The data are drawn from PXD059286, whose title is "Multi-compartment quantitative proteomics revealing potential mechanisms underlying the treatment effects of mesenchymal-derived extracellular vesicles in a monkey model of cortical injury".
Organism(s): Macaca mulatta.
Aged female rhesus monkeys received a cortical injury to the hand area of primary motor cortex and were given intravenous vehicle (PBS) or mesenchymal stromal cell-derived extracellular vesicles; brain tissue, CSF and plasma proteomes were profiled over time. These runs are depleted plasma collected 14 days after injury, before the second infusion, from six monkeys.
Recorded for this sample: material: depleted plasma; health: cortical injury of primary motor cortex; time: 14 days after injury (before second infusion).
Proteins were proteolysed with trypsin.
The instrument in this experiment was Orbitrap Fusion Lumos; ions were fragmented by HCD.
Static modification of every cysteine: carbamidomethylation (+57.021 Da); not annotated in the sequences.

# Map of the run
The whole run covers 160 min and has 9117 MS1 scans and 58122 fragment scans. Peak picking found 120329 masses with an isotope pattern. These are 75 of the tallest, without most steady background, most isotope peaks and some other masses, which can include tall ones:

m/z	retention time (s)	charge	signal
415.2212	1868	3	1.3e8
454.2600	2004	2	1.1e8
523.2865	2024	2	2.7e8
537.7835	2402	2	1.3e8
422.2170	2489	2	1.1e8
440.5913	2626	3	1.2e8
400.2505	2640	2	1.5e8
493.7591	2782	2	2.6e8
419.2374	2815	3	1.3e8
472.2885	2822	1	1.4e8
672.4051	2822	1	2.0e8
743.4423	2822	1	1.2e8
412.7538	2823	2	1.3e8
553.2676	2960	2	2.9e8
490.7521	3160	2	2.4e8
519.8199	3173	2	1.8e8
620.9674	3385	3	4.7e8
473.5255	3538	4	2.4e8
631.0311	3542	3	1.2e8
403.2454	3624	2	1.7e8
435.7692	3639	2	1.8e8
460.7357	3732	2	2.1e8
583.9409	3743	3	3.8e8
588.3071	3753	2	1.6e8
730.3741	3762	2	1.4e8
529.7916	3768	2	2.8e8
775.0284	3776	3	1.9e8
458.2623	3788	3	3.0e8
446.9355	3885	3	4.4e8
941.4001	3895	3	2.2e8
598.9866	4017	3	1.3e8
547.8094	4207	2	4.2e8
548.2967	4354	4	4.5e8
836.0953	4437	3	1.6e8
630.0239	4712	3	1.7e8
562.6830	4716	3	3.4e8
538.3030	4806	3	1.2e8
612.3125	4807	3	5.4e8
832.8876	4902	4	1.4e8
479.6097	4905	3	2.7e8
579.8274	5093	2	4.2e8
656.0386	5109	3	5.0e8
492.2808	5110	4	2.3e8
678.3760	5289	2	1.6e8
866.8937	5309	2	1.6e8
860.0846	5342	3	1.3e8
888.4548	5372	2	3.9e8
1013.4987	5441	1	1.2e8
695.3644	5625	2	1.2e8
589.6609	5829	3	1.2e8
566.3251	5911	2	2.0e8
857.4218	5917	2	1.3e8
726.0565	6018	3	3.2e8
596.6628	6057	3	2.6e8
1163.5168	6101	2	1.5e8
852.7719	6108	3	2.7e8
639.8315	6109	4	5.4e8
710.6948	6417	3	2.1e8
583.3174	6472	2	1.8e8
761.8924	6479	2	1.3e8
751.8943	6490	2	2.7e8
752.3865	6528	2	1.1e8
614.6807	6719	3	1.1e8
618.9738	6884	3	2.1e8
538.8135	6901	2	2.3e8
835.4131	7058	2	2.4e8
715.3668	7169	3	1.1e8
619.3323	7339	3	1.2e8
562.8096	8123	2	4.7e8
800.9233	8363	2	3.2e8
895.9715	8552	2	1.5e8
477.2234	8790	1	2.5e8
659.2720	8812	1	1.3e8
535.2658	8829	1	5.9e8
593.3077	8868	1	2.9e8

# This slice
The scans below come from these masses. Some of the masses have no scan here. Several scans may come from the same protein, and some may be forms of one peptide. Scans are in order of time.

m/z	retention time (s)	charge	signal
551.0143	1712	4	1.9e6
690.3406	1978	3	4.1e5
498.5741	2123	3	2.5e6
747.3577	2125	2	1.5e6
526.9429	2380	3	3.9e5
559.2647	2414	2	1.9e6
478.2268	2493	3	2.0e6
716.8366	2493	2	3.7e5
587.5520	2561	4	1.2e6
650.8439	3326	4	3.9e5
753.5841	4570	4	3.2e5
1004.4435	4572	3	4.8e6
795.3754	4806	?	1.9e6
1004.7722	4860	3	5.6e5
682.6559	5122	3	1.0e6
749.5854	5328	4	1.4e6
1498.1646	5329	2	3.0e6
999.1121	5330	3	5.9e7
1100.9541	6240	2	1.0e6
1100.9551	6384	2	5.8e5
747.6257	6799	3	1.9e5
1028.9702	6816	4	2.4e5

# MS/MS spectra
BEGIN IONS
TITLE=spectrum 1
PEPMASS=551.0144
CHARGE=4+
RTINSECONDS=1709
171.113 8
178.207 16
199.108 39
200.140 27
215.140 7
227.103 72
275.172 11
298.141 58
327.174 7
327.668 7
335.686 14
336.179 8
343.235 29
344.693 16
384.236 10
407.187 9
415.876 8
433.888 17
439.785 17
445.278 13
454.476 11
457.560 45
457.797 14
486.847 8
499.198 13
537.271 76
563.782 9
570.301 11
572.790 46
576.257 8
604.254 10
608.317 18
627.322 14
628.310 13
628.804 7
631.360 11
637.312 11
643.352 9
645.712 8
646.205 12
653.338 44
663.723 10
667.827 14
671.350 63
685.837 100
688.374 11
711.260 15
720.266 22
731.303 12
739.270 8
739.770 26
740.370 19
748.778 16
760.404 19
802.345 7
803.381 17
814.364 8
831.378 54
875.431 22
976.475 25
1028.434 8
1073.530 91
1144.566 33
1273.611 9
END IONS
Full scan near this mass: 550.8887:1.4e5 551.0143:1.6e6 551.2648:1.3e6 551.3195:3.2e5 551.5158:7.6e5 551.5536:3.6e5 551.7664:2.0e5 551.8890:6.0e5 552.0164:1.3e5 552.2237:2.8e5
Labelled peaks: 343.235 (y3) | 631.360 (y5) | 760.404 (y6) | 875.431 (y7) | 976.475 (y8) | 1073.530 (y9) | 537.271 (y9²⁺) | 1144.566 (y10) | 572.790 (y10²⁺) | 1273.611 (y11) | 637.312 (y11²⁺) | 685.837 (y12²⁺) | 457.560 (y12³⁺) | 384.236 (b3) | 570.301 (b5) | 671.350 (b6) | 336.179 (b6²⁺) | 831.378 (b7) | 563.782 (y10-H2O²⁺) | 628.310 (y11-H2O²⁺) | 653.338 (b6-H2O) | 327.174 (b6-H2O²⁺) | 327.668 (b6-NH3²⁺) | 407.187 (b7-H2O²⁺) | 200.140 (a2) | 643.352 (a6) | 803.381 (a7) | 171.113 (int(PT-CO)) | 199.108 (int(PT)) | 227.103 (int(PE)) | 298.141 (int(PEA)) | 731.303 (int(PTDECK))
Top hit: NLREGTCPEAPTDECKPVK - 0.99

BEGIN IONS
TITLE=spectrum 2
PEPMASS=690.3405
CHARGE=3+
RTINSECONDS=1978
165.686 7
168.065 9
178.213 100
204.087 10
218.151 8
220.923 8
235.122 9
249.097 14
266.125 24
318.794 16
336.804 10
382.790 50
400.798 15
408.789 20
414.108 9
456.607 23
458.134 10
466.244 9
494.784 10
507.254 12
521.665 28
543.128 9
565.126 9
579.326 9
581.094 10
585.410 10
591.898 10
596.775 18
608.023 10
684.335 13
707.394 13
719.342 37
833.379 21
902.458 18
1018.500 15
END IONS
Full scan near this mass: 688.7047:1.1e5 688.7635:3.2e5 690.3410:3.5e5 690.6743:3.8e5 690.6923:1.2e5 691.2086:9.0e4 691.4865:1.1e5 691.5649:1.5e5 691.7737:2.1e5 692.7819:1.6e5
Labelled peaks: 218.151 (y2) | 507.254 (y4) | 719.342 (y6) | 833.379 (y7) | 1018.500 (y9) | 902.458 (y16²⁺) | 266.125 (b2) | 466.244 (b4) | 579.326 (b5) | 707.394 (b6) | 249.097 (b2-NH3) | 684.335 (precursor-H2O³⁺)
Top hit: HQTVLQNTEGKNPDAW[Dioxidation]AK - 0.85

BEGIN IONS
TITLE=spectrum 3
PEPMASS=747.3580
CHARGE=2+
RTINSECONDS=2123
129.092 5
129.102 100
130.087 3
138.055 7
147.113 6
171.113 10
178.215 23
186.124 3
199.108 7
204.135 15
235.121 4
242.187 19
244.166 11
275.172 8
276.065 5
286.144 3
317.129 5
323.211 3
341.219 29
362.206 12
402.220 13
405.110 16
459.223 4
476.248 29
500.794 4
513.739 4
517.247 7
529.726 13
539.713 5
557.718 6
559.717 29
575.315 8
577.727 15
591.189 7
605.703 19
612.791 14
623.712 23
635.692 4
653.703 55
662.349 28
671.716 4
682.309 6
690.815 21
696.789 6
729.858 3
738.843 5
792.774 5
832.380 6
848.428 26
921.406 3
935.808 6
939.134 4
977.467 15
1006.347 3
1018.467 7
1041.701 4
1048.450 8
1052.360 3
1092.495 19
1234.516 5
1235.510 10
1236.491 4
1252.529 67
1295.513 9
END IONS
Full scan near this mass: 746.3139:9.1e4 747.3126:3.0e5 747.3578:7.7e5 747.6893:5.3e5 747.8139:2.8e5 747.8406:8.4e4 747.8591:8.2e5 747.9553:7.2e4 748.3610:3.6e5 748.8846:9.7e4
Labelled peaks: 147.113 (y1) | 204.135 (y2) | 275.172 (y3) | 362.206 (y4) | 476.248 (y5) | 575.315 (y6) | 662.349 (y7) | 848.428 (y8) | 977.467 (y9) | 1092.495 (y10) | 1252.529 (y11) | 690.815 (y12²⁺) | 242.187 (b2) | 402.220 (b3) | 517.247 (b4) | 1018.467 (b8) | 129.102 (y1-H2O) | 130.087 (y1-NH3) | 186.124 (y2-H2O) | 459.223 (y5-NH3) | 1234.516 (y11-H2O) | 1235.510 (y11-NH3) | 682.309 (y12-NH3²⁺) | 738.843 (precursor-NH3²⁺) | 276.065 (int(CD)) | 405.110 (int(CDE)) | 591.189 (int(CDEW))
Top hit: LKCDEWSVNSAGK - 0.99

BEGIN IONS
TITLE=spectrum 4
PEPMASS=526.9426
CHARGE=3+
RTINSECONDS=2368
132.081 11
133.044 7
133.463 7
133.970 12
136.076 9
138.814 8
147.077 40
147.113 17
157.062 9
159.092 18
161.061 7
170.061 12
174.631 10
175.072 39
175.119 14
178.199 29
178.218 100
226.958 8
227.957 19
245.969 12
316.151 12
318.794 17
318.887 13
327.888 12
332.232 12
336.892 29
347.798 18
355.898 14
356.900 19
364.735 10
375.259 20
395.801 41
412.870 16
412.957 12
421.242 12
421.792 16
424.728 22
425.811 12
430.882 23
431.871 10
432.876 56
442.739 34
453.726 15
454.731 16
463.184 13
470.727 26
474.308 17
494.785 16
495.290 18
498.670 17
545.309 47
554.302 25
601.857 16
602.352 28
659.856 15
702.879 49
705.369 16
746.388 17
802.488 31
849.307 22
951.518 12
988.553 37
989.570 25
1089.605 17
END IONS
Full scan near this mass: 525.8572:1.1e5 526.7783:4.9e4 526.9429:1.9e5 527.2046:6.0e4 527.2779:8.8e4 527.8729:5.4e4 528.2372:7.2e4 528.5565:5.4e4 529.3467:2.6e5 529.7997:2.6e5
Labelled peaks: 147.113 (y1) | 332.232 (y3) | 802.488 (y7) | 988.553 (y8) | 494.785 (y8²⁺) | 1089.605 (y9) | 545.309 (y9²⁺) | 601.857 (y10²⁺) | 702.879 (y12²⁺) | 746.388 (y13²⁺) | 175.072 (b2) | 157.062 (b2-H2O) | 147.077 (a2) | 316.151 (int(SDL)) | 159.092 (imm. W) | 495.290 (y8²⁺ M+1)
Top hit: SSSDLTWDNLKGKK - 0.99

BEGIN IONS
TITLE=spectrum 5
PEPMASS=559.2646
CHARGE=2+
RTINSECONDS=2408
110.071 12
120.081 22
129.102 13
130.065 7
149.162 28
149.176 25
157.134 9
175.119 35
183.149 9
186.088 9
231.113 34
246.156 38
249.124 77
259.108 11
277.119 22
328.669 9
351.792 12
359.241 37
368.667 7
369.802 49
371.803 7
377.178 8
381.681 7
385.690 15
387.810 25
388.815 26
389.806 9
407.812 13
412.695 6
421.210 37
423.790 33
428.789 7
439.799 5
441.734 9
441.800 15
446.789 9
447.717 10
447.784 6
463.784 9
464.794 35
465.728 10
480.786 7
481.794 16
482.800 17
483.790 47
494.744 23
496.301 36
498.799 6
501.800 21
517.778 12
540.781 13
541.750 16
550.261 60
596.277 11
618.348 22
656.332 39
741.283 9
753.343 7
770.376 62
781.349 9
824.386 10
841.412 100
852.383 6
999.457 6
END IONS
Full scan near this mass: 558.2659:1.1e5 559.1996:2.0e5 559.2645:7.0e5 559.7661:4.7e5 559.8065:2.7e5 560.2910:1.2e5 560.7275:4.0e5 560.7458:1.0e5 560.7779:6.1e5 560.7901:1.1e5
Labelled peaks: 175.119 (y1) | 246.156 (y2) | 359.241 (y3) | 496.301 (y4) | 656.332 (y5) | 328.669 (y5²⁺) | 770.376 (y6) | 385.690 (y6²⁺) | 841.412 (y7) | 421.210 (y7²⁺) | 494.744 (y8²⁺) | 277.119 (b2) | 753.343 (y6-NH3) | 377.178 (y6-NH3²⁺) | 824.386 (y7-NH3) | 412.695 (y7-NH3²⁺) | 259.108 (b2-H2O) | 741.283 (b6-H2O) | 249.124 (a2) | 550.261 (precursor-H2O²⁺) | 186.088 (int(AN)) | 110.071 (imm. H) | 120.081 (imm. F)
Top hit: EFANCHLAR - 0.99

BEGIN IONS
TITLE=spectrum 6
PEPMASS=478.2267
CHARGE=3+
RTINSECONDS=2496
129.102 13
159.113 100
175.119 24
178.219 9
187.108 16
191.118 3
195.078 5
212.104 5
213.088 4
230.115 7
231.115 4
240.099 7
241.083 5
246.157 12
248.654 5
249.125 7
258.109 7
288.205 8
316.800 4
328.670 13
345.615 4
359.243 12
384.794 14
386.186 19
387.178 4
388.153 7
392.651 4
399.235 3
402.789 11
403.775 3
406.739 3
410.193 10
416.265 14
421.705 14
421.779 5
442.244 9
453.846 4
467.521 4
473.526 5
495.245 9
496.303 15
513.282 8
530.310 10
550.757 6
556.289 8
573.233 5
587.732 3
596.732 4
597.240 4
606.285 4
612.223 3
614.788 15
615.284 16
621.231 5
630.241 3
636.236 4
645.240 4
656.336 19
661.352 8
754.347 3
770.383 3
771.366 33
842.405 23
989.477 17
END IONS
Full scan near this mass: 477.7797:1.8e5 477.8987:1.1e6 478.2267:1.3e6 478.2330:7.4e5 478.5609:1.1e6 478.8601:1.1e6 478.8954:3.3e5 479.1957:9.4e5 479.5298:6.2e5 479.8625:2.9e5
Compared with scan 5, this peptide measures about 315.14 Da heavier. Recurring here: scan 5's y1, y2, y3, y4, y5 and y5²⁺.
Labelled peaks: 175.119 (y1) | 246.157 (y2) | 359.243 (y3) | 496.303 (y4) | 248.654 (y4²⁺) | 656.336 (y5) | 328.670 (y5²⁺) | 771.366 (y6) | 386.186 (y6²⁺) | 842.405 (y7) | 421.705 (y7²⁺) | 989.477 (y8) | 495.245 (y8²⁺) | 187.108 (b2) | 754.347 (y6-NH3) | 550.757 (y9-H2O²⁺) | 614.788 (y10-H2O²⁺) | 615.284 (y10-NH3²⁺) | 159.113 (a2) | 230.115 (int(QE-CO)) | 240.099 (int(QE-H2O)) | 258.109 (int(QE))
Top hit: SVQEFAN[Deamidated]CHLAR - 0.99

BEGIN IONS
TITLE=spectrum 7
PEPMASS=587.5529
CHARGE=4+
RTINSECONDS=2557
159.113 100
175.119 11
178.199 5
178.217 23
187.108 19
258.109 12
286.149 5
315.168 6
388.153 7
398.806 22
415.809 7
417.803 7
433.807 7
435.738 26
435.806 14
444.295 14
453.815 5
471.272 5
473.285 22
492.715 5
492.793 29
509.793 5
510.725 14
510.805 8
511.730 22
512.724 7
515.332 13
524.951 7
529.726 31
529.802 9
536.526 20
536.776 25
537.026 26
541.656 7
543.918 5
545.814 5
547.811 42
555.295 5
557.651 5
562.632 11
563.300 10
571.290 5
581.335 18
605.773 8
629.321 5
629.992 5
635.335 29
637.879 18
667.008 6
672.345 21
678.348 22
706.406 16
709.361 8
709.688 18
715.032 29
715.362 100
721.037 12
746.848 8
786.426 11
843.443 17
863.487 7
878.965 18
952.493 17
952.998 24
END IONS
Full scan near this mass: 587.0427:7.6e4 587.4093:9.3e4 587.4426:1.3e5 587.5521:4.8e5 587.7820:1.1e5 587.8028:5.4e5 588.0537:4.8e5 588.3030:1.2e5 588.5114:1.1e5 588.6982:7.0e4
Relative to scan 6, this peptide measures about 914.52 Da heavier. Recurring here: that scan's b2 and y1. Moved by the same mass, divided by the ion's charge: scan 6's y6²⁺ to 843.443 (y15²⁺ here), y7²⁺ to 878.965 (y16²⁺ here), y8²⁺ to 952.493 (y17²⁺ here).
Labelled peaks: 175.119 (y1) | 444.295 (y4) | 515.332 (y5) | 863.487 (y8) | 545.814 (y10²⁺) | 581.335 (y11²⁺) | 637.879 (y12²⁺) | 706.406 (y13²⁺) | 471.272 (y13³⁺) | 786.426 (y14²⁺) | 843.443 (y15²⁺) | 562.632 (y15³⁺) | 878.965 (y16²⁺) | 952.493 (y17²⁺) | 635.335 (y17³⁺) | 678.348 (y18³⁺) | 721.037 (y19³⁺) | 187.108 (b2) | 315.168 (b3) | 159.113 (a2) | 952.998 (y17²⁺ M+1)
Top hit: SVQEFANCHLARAPNHAVVAR - 0.99

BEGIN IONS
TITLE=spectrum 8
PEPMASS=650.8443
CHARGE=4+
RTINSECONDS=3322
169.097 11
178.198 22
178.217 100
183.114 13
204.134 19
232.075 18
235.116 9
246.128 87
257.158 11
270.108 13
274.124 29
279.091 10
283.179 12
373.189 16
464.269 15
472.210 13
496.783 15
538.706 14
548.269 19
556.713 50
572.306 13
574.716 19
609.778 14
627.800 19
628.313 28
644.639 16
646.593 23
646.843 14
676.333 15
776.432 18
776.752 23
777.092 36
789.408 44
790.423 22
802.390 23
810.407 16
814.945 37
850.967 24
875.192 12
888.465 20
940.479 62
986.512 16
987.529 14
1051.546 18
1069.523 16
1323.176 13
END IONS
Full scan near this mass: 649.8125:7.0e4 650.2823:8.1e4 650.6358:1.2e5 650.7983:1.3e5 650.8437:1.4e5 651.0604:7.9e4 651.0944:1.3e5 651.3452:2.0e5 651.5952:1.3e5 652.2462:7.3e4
Labelled peaks: 204.134 (y2) | 548.269 (y5) | 676.333 (y6) | 789.408 (y7) | 888.465 (y8) | 814.945 (y14²⁺) | 776.432 (y21³⁺) | 274.124 (b2) | 373.189 (b3) | 802.390 (b7) | 246.128 (a2) | 646.593 (precursor-NH3⁴⁺) | 646.843 (precursor-NH3⁴⁺ M+1)
Top hit: CLVEKGDVAFVKHQTVLQNTEGK - 0.90

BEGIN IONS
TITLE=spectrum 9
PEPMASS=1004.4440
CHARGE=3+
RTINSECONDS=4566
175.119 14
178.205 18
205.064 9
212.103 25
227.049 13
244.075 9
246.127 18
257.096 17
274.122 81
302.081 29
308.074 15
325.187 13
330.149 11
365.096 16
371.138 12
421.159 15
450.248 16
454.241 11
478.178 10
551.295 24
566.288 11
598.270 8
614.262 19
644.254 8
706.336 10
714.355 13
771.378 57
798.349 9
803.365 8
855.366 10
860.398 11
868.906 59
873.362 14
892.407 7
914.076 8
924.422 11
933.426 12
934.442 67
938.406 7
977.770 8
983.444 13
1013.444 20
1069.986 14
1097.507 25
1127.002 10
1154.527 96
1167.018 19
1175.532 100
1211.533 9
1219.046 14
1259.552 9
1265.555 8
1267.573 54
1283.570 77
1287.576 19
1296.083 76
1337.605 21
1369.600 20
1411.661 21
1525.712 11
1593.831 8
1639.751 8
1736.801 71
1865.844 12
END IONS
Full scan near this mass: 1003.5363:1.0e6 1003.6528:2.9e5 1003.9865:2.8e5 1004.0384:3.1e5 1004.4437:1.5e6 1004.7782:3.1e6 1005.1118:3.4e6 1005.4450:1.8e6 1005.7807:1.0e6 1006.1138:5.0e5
Labelled peaks: 175.119 (y1) | 450.248 (y4) | 551.295 (y5) | 714.355 (y6) | 771.378 (y7) | 934.442 (y8) | 1097.507 (y9) | 1154.527 (y10) | 1283.570 (y11) | 1411.661 (y12) | 706.336 (y12²⁺) | 1525.712 (y13) | 1639.751 (y14) | 1736.801 (y15) | 868.906 (y15²⁺) | 1865.844 (y16) | 933.426 (y16²⁺) | 1013.444 (y17²⁺) | 1069.986 (y18²⁺) | 1127.002 (y19²⁺) | 1175.532 (y20²⁺) | 1219.046 (y21²⁺) | 1267.573 (y22²⁺) | 1296.083 (y23²⁺) | 1369.600 (y24²⁺) | 274.122 (b2) | 421.159 (b3) | 478.178 (b4) | 873.362 (b8) | 1265.555 (y11-H2O) | 860.398 (y15-NH3²⁺) | 924.422 (y16-H2O²⁺) | 1167.018 (y20-NH3²⁺) | 1287.576 (y23-NH3²⁺) | 1337.605 (y24-CH4SO²⁺) | 644.254 (b6-H2O) | 246.127 (a2) | 205.064 (int(M[Oxidation]G)) | 212.103 (int(PN)) | 308.074 (int(CM[Oxidation])) | 325.187 (int(PNL)) | 365.096 (int(CM[Oxidation]G)) | 454.241 (int(PNNK)) | 614.262 (int(PNLCE))
Top hit: LCM[Oxidation]GPSPNLCEPNNKEGYYGYTGAFR - 0.99

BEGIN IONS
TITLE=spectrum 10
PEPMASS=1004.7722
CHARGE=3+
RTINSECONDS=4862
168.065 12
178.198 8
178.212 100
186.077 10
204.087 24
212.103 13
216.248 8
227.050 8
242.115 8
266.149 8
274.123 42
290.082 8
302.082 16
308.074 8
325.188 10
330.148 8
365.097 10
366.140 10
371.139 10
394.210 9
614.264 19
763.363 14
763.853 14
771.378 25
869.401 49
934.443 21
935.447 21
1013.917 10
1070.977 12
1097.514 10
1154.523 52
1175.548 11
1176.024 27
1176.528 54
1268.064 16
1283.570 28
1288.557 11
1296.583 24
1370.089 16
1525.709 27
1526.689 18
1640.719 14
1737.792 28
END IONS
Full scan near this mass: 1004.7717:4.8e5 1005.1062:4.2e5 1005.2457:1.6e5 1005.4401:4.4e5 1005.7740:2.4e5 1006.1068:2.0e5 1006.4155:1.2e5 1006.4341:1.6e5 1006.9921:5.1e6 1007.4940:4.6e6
Relative to scan 9, the neutral mass is about 0.98 Da heavier. The peaks in common include scan 9's b2, y7, y8, y9, y10, y11 and y13. Moved by the same mass, divided by the ion's charge: scan 9's y14 to 1640.719, y15 to 1737.792, y15²⁺ to 869.401, y17²⁺ to 1013.917, y20²⁺ to 1176.024.
Labelled peaks: 771.378 (y7) | 934.443 (y8) | 1097.514 (y9) | 1154.523 (y10) | 1283.570 (y11) | 1525.709 (y13) | 763.363 (y13²⁺) | 1640.719 (y14) | 1737.792 (y15) | 869.401 (y15²⁺) | 1013.917 (y17²⁺) | 1176.024 (y20²⁺) | 1268.064 (y22²⁺) | 1296.583 (y23²⁺) | 1370.089 (y24²⁺) | 274.123 (b2) | 212.103 (int(PN)) | 242.115 (int(GPS)) | 290.082 (int(CE)) | 308.074 (int(CM[Oxidation])) | 325.188 (int(PNL)) | 365.097 (int(CM[Oxidation]G)) | 614.264 (int(PNLCE)) | 935.447 (y8 M+1) | 1176.528 (y20²⁺ M+1)
Top hit: LCM[Oxidation]GPSPNLCEPN[Deamidated]NKEGYYGYTGAFR - 0.80; or LCM[Oxidation]GPSPNLCEPNN[Deamidated]KEGYYGYTGAFR - 0.20
Positional isomers that this scan does not fully resolve.

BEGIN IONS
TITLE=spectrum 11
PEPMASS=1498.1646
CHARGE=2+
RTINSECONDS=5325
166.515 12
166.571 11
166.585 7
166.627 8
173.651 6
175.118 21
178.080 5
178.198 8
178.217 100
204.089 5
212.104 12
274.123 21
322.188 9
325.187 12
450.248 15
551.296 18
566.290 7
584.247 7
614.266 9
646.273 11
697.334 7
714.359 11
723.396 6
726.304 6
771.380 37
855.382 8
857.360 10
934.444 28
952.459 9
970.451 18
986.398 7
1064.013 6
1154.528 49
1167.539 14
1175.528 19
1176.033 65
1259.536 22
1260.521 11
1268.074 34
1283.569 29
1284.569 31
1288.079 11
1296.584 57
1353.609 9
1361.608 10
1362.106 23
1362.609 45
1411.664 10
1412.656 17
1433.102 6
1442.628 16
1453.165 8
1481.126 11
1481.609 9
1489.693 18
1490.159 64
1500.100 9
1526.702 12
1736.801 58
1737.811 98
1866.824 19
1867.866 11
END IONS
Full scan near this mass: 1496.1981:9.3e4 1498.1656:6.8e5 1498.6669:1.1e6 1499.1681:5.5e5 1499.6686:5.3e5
Compared with scan 9, the neutral mass is about 16.00 Da lighter. Shared peaks include scan 9's y6, y7, y8, y10, y11, y12, y15 and y20²⁺. Moved by the same mass, divided by the ion's charge: scan 9's b8 to 857.360, y24²⁺ to 1361.608.
Labelled peaks: 175.118 (y1) | 322.188 (y2) | 450.248 (y4) | 551.296 (y5) | 714.359 (y6) | 771.380 (y7) | 934.444 (y8) | 1154.528 (y10) | 1283.569 (y11) | 1411.664 (y12) | 1736.801 (y15) | 1175.528 (y20²⁺) | 1361.608 (y24²⁺) | 274.123 (b2) | 646.273 (b6) | 857.360 (b8) | 970.451 (b9) | 1259.536 (b11) | 697.334 (y6-NH3) | 1433.102 (y25-NH3²⁺) | 325.187 (int(PNL)) | 614.266 (int(PNLCE)) | 1284.569 (y11 M+1) | 1362.106 (y24²⁺ M+1) | 1362.609 (y24²⁺ M+2) | 1737.811 (y15 M+1)
Top hit: LCMGPSPNLCEPNNKEGYYGYTGAFR - 0.99

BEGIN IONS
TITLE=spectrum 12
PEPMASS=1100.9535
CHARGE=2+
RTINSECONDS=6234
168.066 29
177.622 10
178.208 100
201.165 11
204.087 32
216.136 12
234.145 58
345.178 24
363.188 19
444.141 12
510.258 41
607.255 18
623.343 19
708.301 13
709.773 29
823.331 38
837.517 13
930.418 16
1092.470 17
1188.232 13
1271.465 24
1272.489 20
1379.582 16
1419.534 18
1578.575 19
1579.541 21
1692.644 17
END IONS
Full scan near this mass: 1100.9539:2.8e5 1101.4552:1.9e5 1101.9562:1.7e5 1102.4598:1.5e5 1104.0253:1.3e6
Labelled peaks: 234.145 (y2) | 363.188 (y3) | 510.258 (y4) | 623.343 (y5) | 823.331 (b8) | 1271.465 (b12) | 1578.575 (b14) | 216.136 (y2-H2O) | 345.178 (y3-H2O) | 607.255 (b6-H2O) | 708.301 (b7-H2O)
Top hit: M[Oxidation]FGSSVTD[Dehydrated]CSSNFCLFESK - 0.10; or M[Oxidation]FGS[Dehydrated]SVTDCSSNFCLFESK - 0.10; or M[Oxidation]FGSS[Dehydrated]VTDCSSNFCLFESK - 0.10; or M[Oxidation]FGSSVT[Dehydrated]DCSSNFCLFESK - 0.05
Positional isomers that this scan does not fully resolve.

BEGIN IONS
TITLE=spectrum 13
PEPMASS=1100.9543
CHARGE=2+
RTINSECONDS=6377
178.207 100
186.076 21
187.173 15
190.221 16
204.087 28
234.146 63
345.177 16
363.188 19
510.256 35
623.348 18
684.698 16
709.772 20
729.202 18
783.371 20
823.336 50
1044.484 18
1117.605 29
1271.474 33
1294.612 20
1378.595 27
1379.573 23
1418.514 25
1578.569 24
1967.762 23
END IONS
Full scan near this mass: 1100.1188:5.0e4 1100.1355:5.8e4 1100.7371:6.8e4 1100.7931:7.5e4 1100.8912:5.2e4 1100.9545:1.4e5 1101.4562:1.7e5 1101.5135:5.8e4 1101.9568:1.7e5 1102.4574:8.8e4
Labelled peaks: 234.146 (y2) | 363.188 (y3) | 510.256 (y4) | 623.348 (y5) | 783.371 (y6) | 1044.484 (y8) | 1378.595 (y11) | 823.336 (b8) | 1271.474 (b12) | 1578.569 (b14) | 1967.762 (b17) | 345.177 (y3-H2O)
Top hit: M[Oxidation]FGSSVTD[Dehydrated]CSSNFCLFESK - 0.10; or M[Oxidation]FGS[Dehydrated]SVTDCSSNFCLFESK - 0.10; or M[Oxidation]FGSS[Dehydrated]VTDCSSNFCLFESK - 0.10; or M[Oxidation]FGSSVT[Dehydrated]DCSSNFCLFESK - 0.10
Positional isomers that this scan does not fully resolve.

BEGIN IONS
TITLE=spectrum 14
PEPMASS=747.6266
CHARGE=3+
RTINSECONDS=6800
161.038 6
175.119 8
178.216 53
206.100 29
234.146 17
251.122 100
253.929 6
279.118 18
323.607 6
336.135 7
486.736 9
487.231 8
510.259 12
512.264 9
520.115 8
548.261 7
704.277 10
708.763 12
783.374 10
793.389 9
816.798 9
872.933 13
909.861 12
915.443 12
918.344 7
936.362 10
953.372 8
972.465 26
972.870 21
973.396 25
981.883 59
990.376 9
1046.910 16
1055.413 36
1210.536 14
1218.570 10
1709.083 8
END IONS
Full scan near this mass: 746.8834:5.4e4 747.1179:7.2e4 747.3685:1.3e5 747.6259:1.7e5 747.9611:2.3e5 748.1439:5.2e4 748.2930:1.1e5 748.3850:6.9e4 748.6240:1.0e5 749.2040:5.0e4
Labelled peaks: 234.146 (y2) | 510.259 (y4) | 783.374 (y6) | 1218.570 (y10) | 816.798 (y13²⁺) | 909.861 (y15²⁺) | 953.372 (y16²⁺) | 981.883 (y17²⁺) | 1055.413 (y18²⁺) | 279.118 (b2) | 336.135 (b3) | 972.870 (y17-H2O²⁺) | 1046.910 (y18-NH3²⁺) | 251.122 (a2)
Top hit: MFGSSVTDCSSNFCLFESK + a calcium ion in place of two protons (+37.947 Da) (site open) - 0.90

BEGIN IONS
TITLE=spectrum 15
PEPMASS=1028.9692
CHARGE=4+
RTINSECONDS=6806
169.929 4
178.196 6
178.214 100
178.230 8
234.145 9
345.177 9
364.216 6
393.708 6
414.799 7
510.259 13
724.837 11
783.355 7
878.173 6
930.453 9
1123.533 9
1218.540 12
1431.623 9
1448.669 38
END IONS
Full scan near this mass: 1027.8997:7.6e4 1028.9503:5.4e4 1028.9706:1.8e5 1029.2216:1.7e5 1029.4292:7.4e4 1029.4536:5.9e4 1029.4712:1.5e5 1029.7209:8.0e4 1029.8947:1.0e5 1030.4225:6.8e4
Labelled peaks: 234.145 (y2) | 510.259 (y4) | 783.355 (y6) | 930.453 (y7) | 1218.540 (y10) | 345.177 (y3-H2O)
Top hit: KDKADCVQTLLLDQQHM[Oxidation]FGSSVTDCSSNFCLFESK as its M+1 isotope - 0.55

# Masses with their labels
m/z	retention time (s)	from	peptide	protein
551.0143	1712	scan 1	NLREGTCPEAPTDECKPVK	Serotransferrin (A0A5K1UJL3)
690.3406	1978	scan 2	HQTVLQNTEGKNPDAW[Dioxidation]AK	Serotransferrin (A0A5K1UJL3)
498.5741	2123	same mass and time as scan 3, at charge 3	LKCDEWSVNSAGK	Serotransferrin (A0A5K1UJL3)
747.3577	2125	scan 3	LKCDEWSVNSAGK	Serotransferrin (A0A5K1UJL3)
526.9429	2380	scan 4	SSSDLTWDNLKGKK	Serotransferrin (A0A5K1UJL3)
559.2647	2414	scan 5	EFANCHLAR	Serotransferrin (A0A5K1UJL3)
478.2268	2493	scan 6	SVQEFAN[Deamidated]CHLAR	Serotransferrin (A0A5K1UJL3)
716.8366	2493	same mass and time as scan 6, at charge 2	SVQEFAN[Deamidated]CHLAR	Serotransferrin (A0A5K1UJL3)
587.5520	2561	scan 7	SVQEFANCHLARAPNHAVVAR	Serotransferrin (A0A5K1UJL3)
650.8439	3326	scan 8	CLVEKGDVAFVKHQTVLQNTEGK	Serotransferrin (A0A5K1UJL3)
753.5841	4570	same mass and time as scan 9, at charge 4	LCM[Oxidation]GPSPNLCEPNNKEGYYGYTGAFR	Serotransferrin (A0A5K1UJL3)
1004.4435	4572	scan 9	LCM[Oxidation]GPSPNLCEPNNKEGYYGYTGAFR	Serotransferrin (A0A5K1UJL3)
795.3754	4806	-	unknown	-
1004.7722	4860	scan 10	LCM[Oxidation]GPSPNLCEPN[Deamidated]NKEGYYGYTGAFR (site uncertain)	Serotransferrin (A0A5K1UJL3)
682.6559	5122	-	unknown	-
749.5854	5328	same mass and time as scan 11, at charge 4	LCMGPSPNLCEPNNKEGYYGYTGAFR	Serotransferrin (A0A5K1UJL3)
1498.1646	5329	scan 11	LCMGPSPNLCEPNNKEGYYGYTGAFR	Serotransferrin (A0A5K1UJL3)
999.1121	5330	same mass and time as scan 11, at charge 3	LCMGPSPNLCEPNNKEGYYGYTGAFR	Serotransferrin (A0A5K1UJL3)
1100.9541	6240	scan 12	M[Oxidation]FGSSVTD[Dehydrated]CSSNFCLFESK (only a guess)	Serotransferrin (A0A5K1UJL3), if the peptide is right
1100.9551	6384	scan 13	M[Oxidation]FGSSVTD[Dehydrated]CSSNFCLFESK (only a guess)	Serotransferrin (A0A5K1UJL3), if the peptide is right
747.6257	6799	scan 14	MFGSSVTDCSSNFCLFESK with a calcium ion in place of two protons (+37.947 Da) (unlocalised)	Serotransferrin (A0A5K1UJL3)
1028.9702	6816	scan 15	KDKADCVQTLLLDQQHM[Oxidation]FGSSVTDCSSNFCLFESK as its M+1 isotope (uncertain)	Serotransferrin (A0A5K1UJL3), if the peptide is right

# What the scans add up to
- Scans 1, 2, 3, 4, 5, 6, 7, 8, 9, 10, 11 and 14: 10 peptides of Serotransferrin (TF, A0A5K1UJL3). These scans cover residues 344-362, 372-384, 454-467, 516-571, 589-609 and 626-644 of its 698 residues. Scans 12, 13 and 15 may belong here too.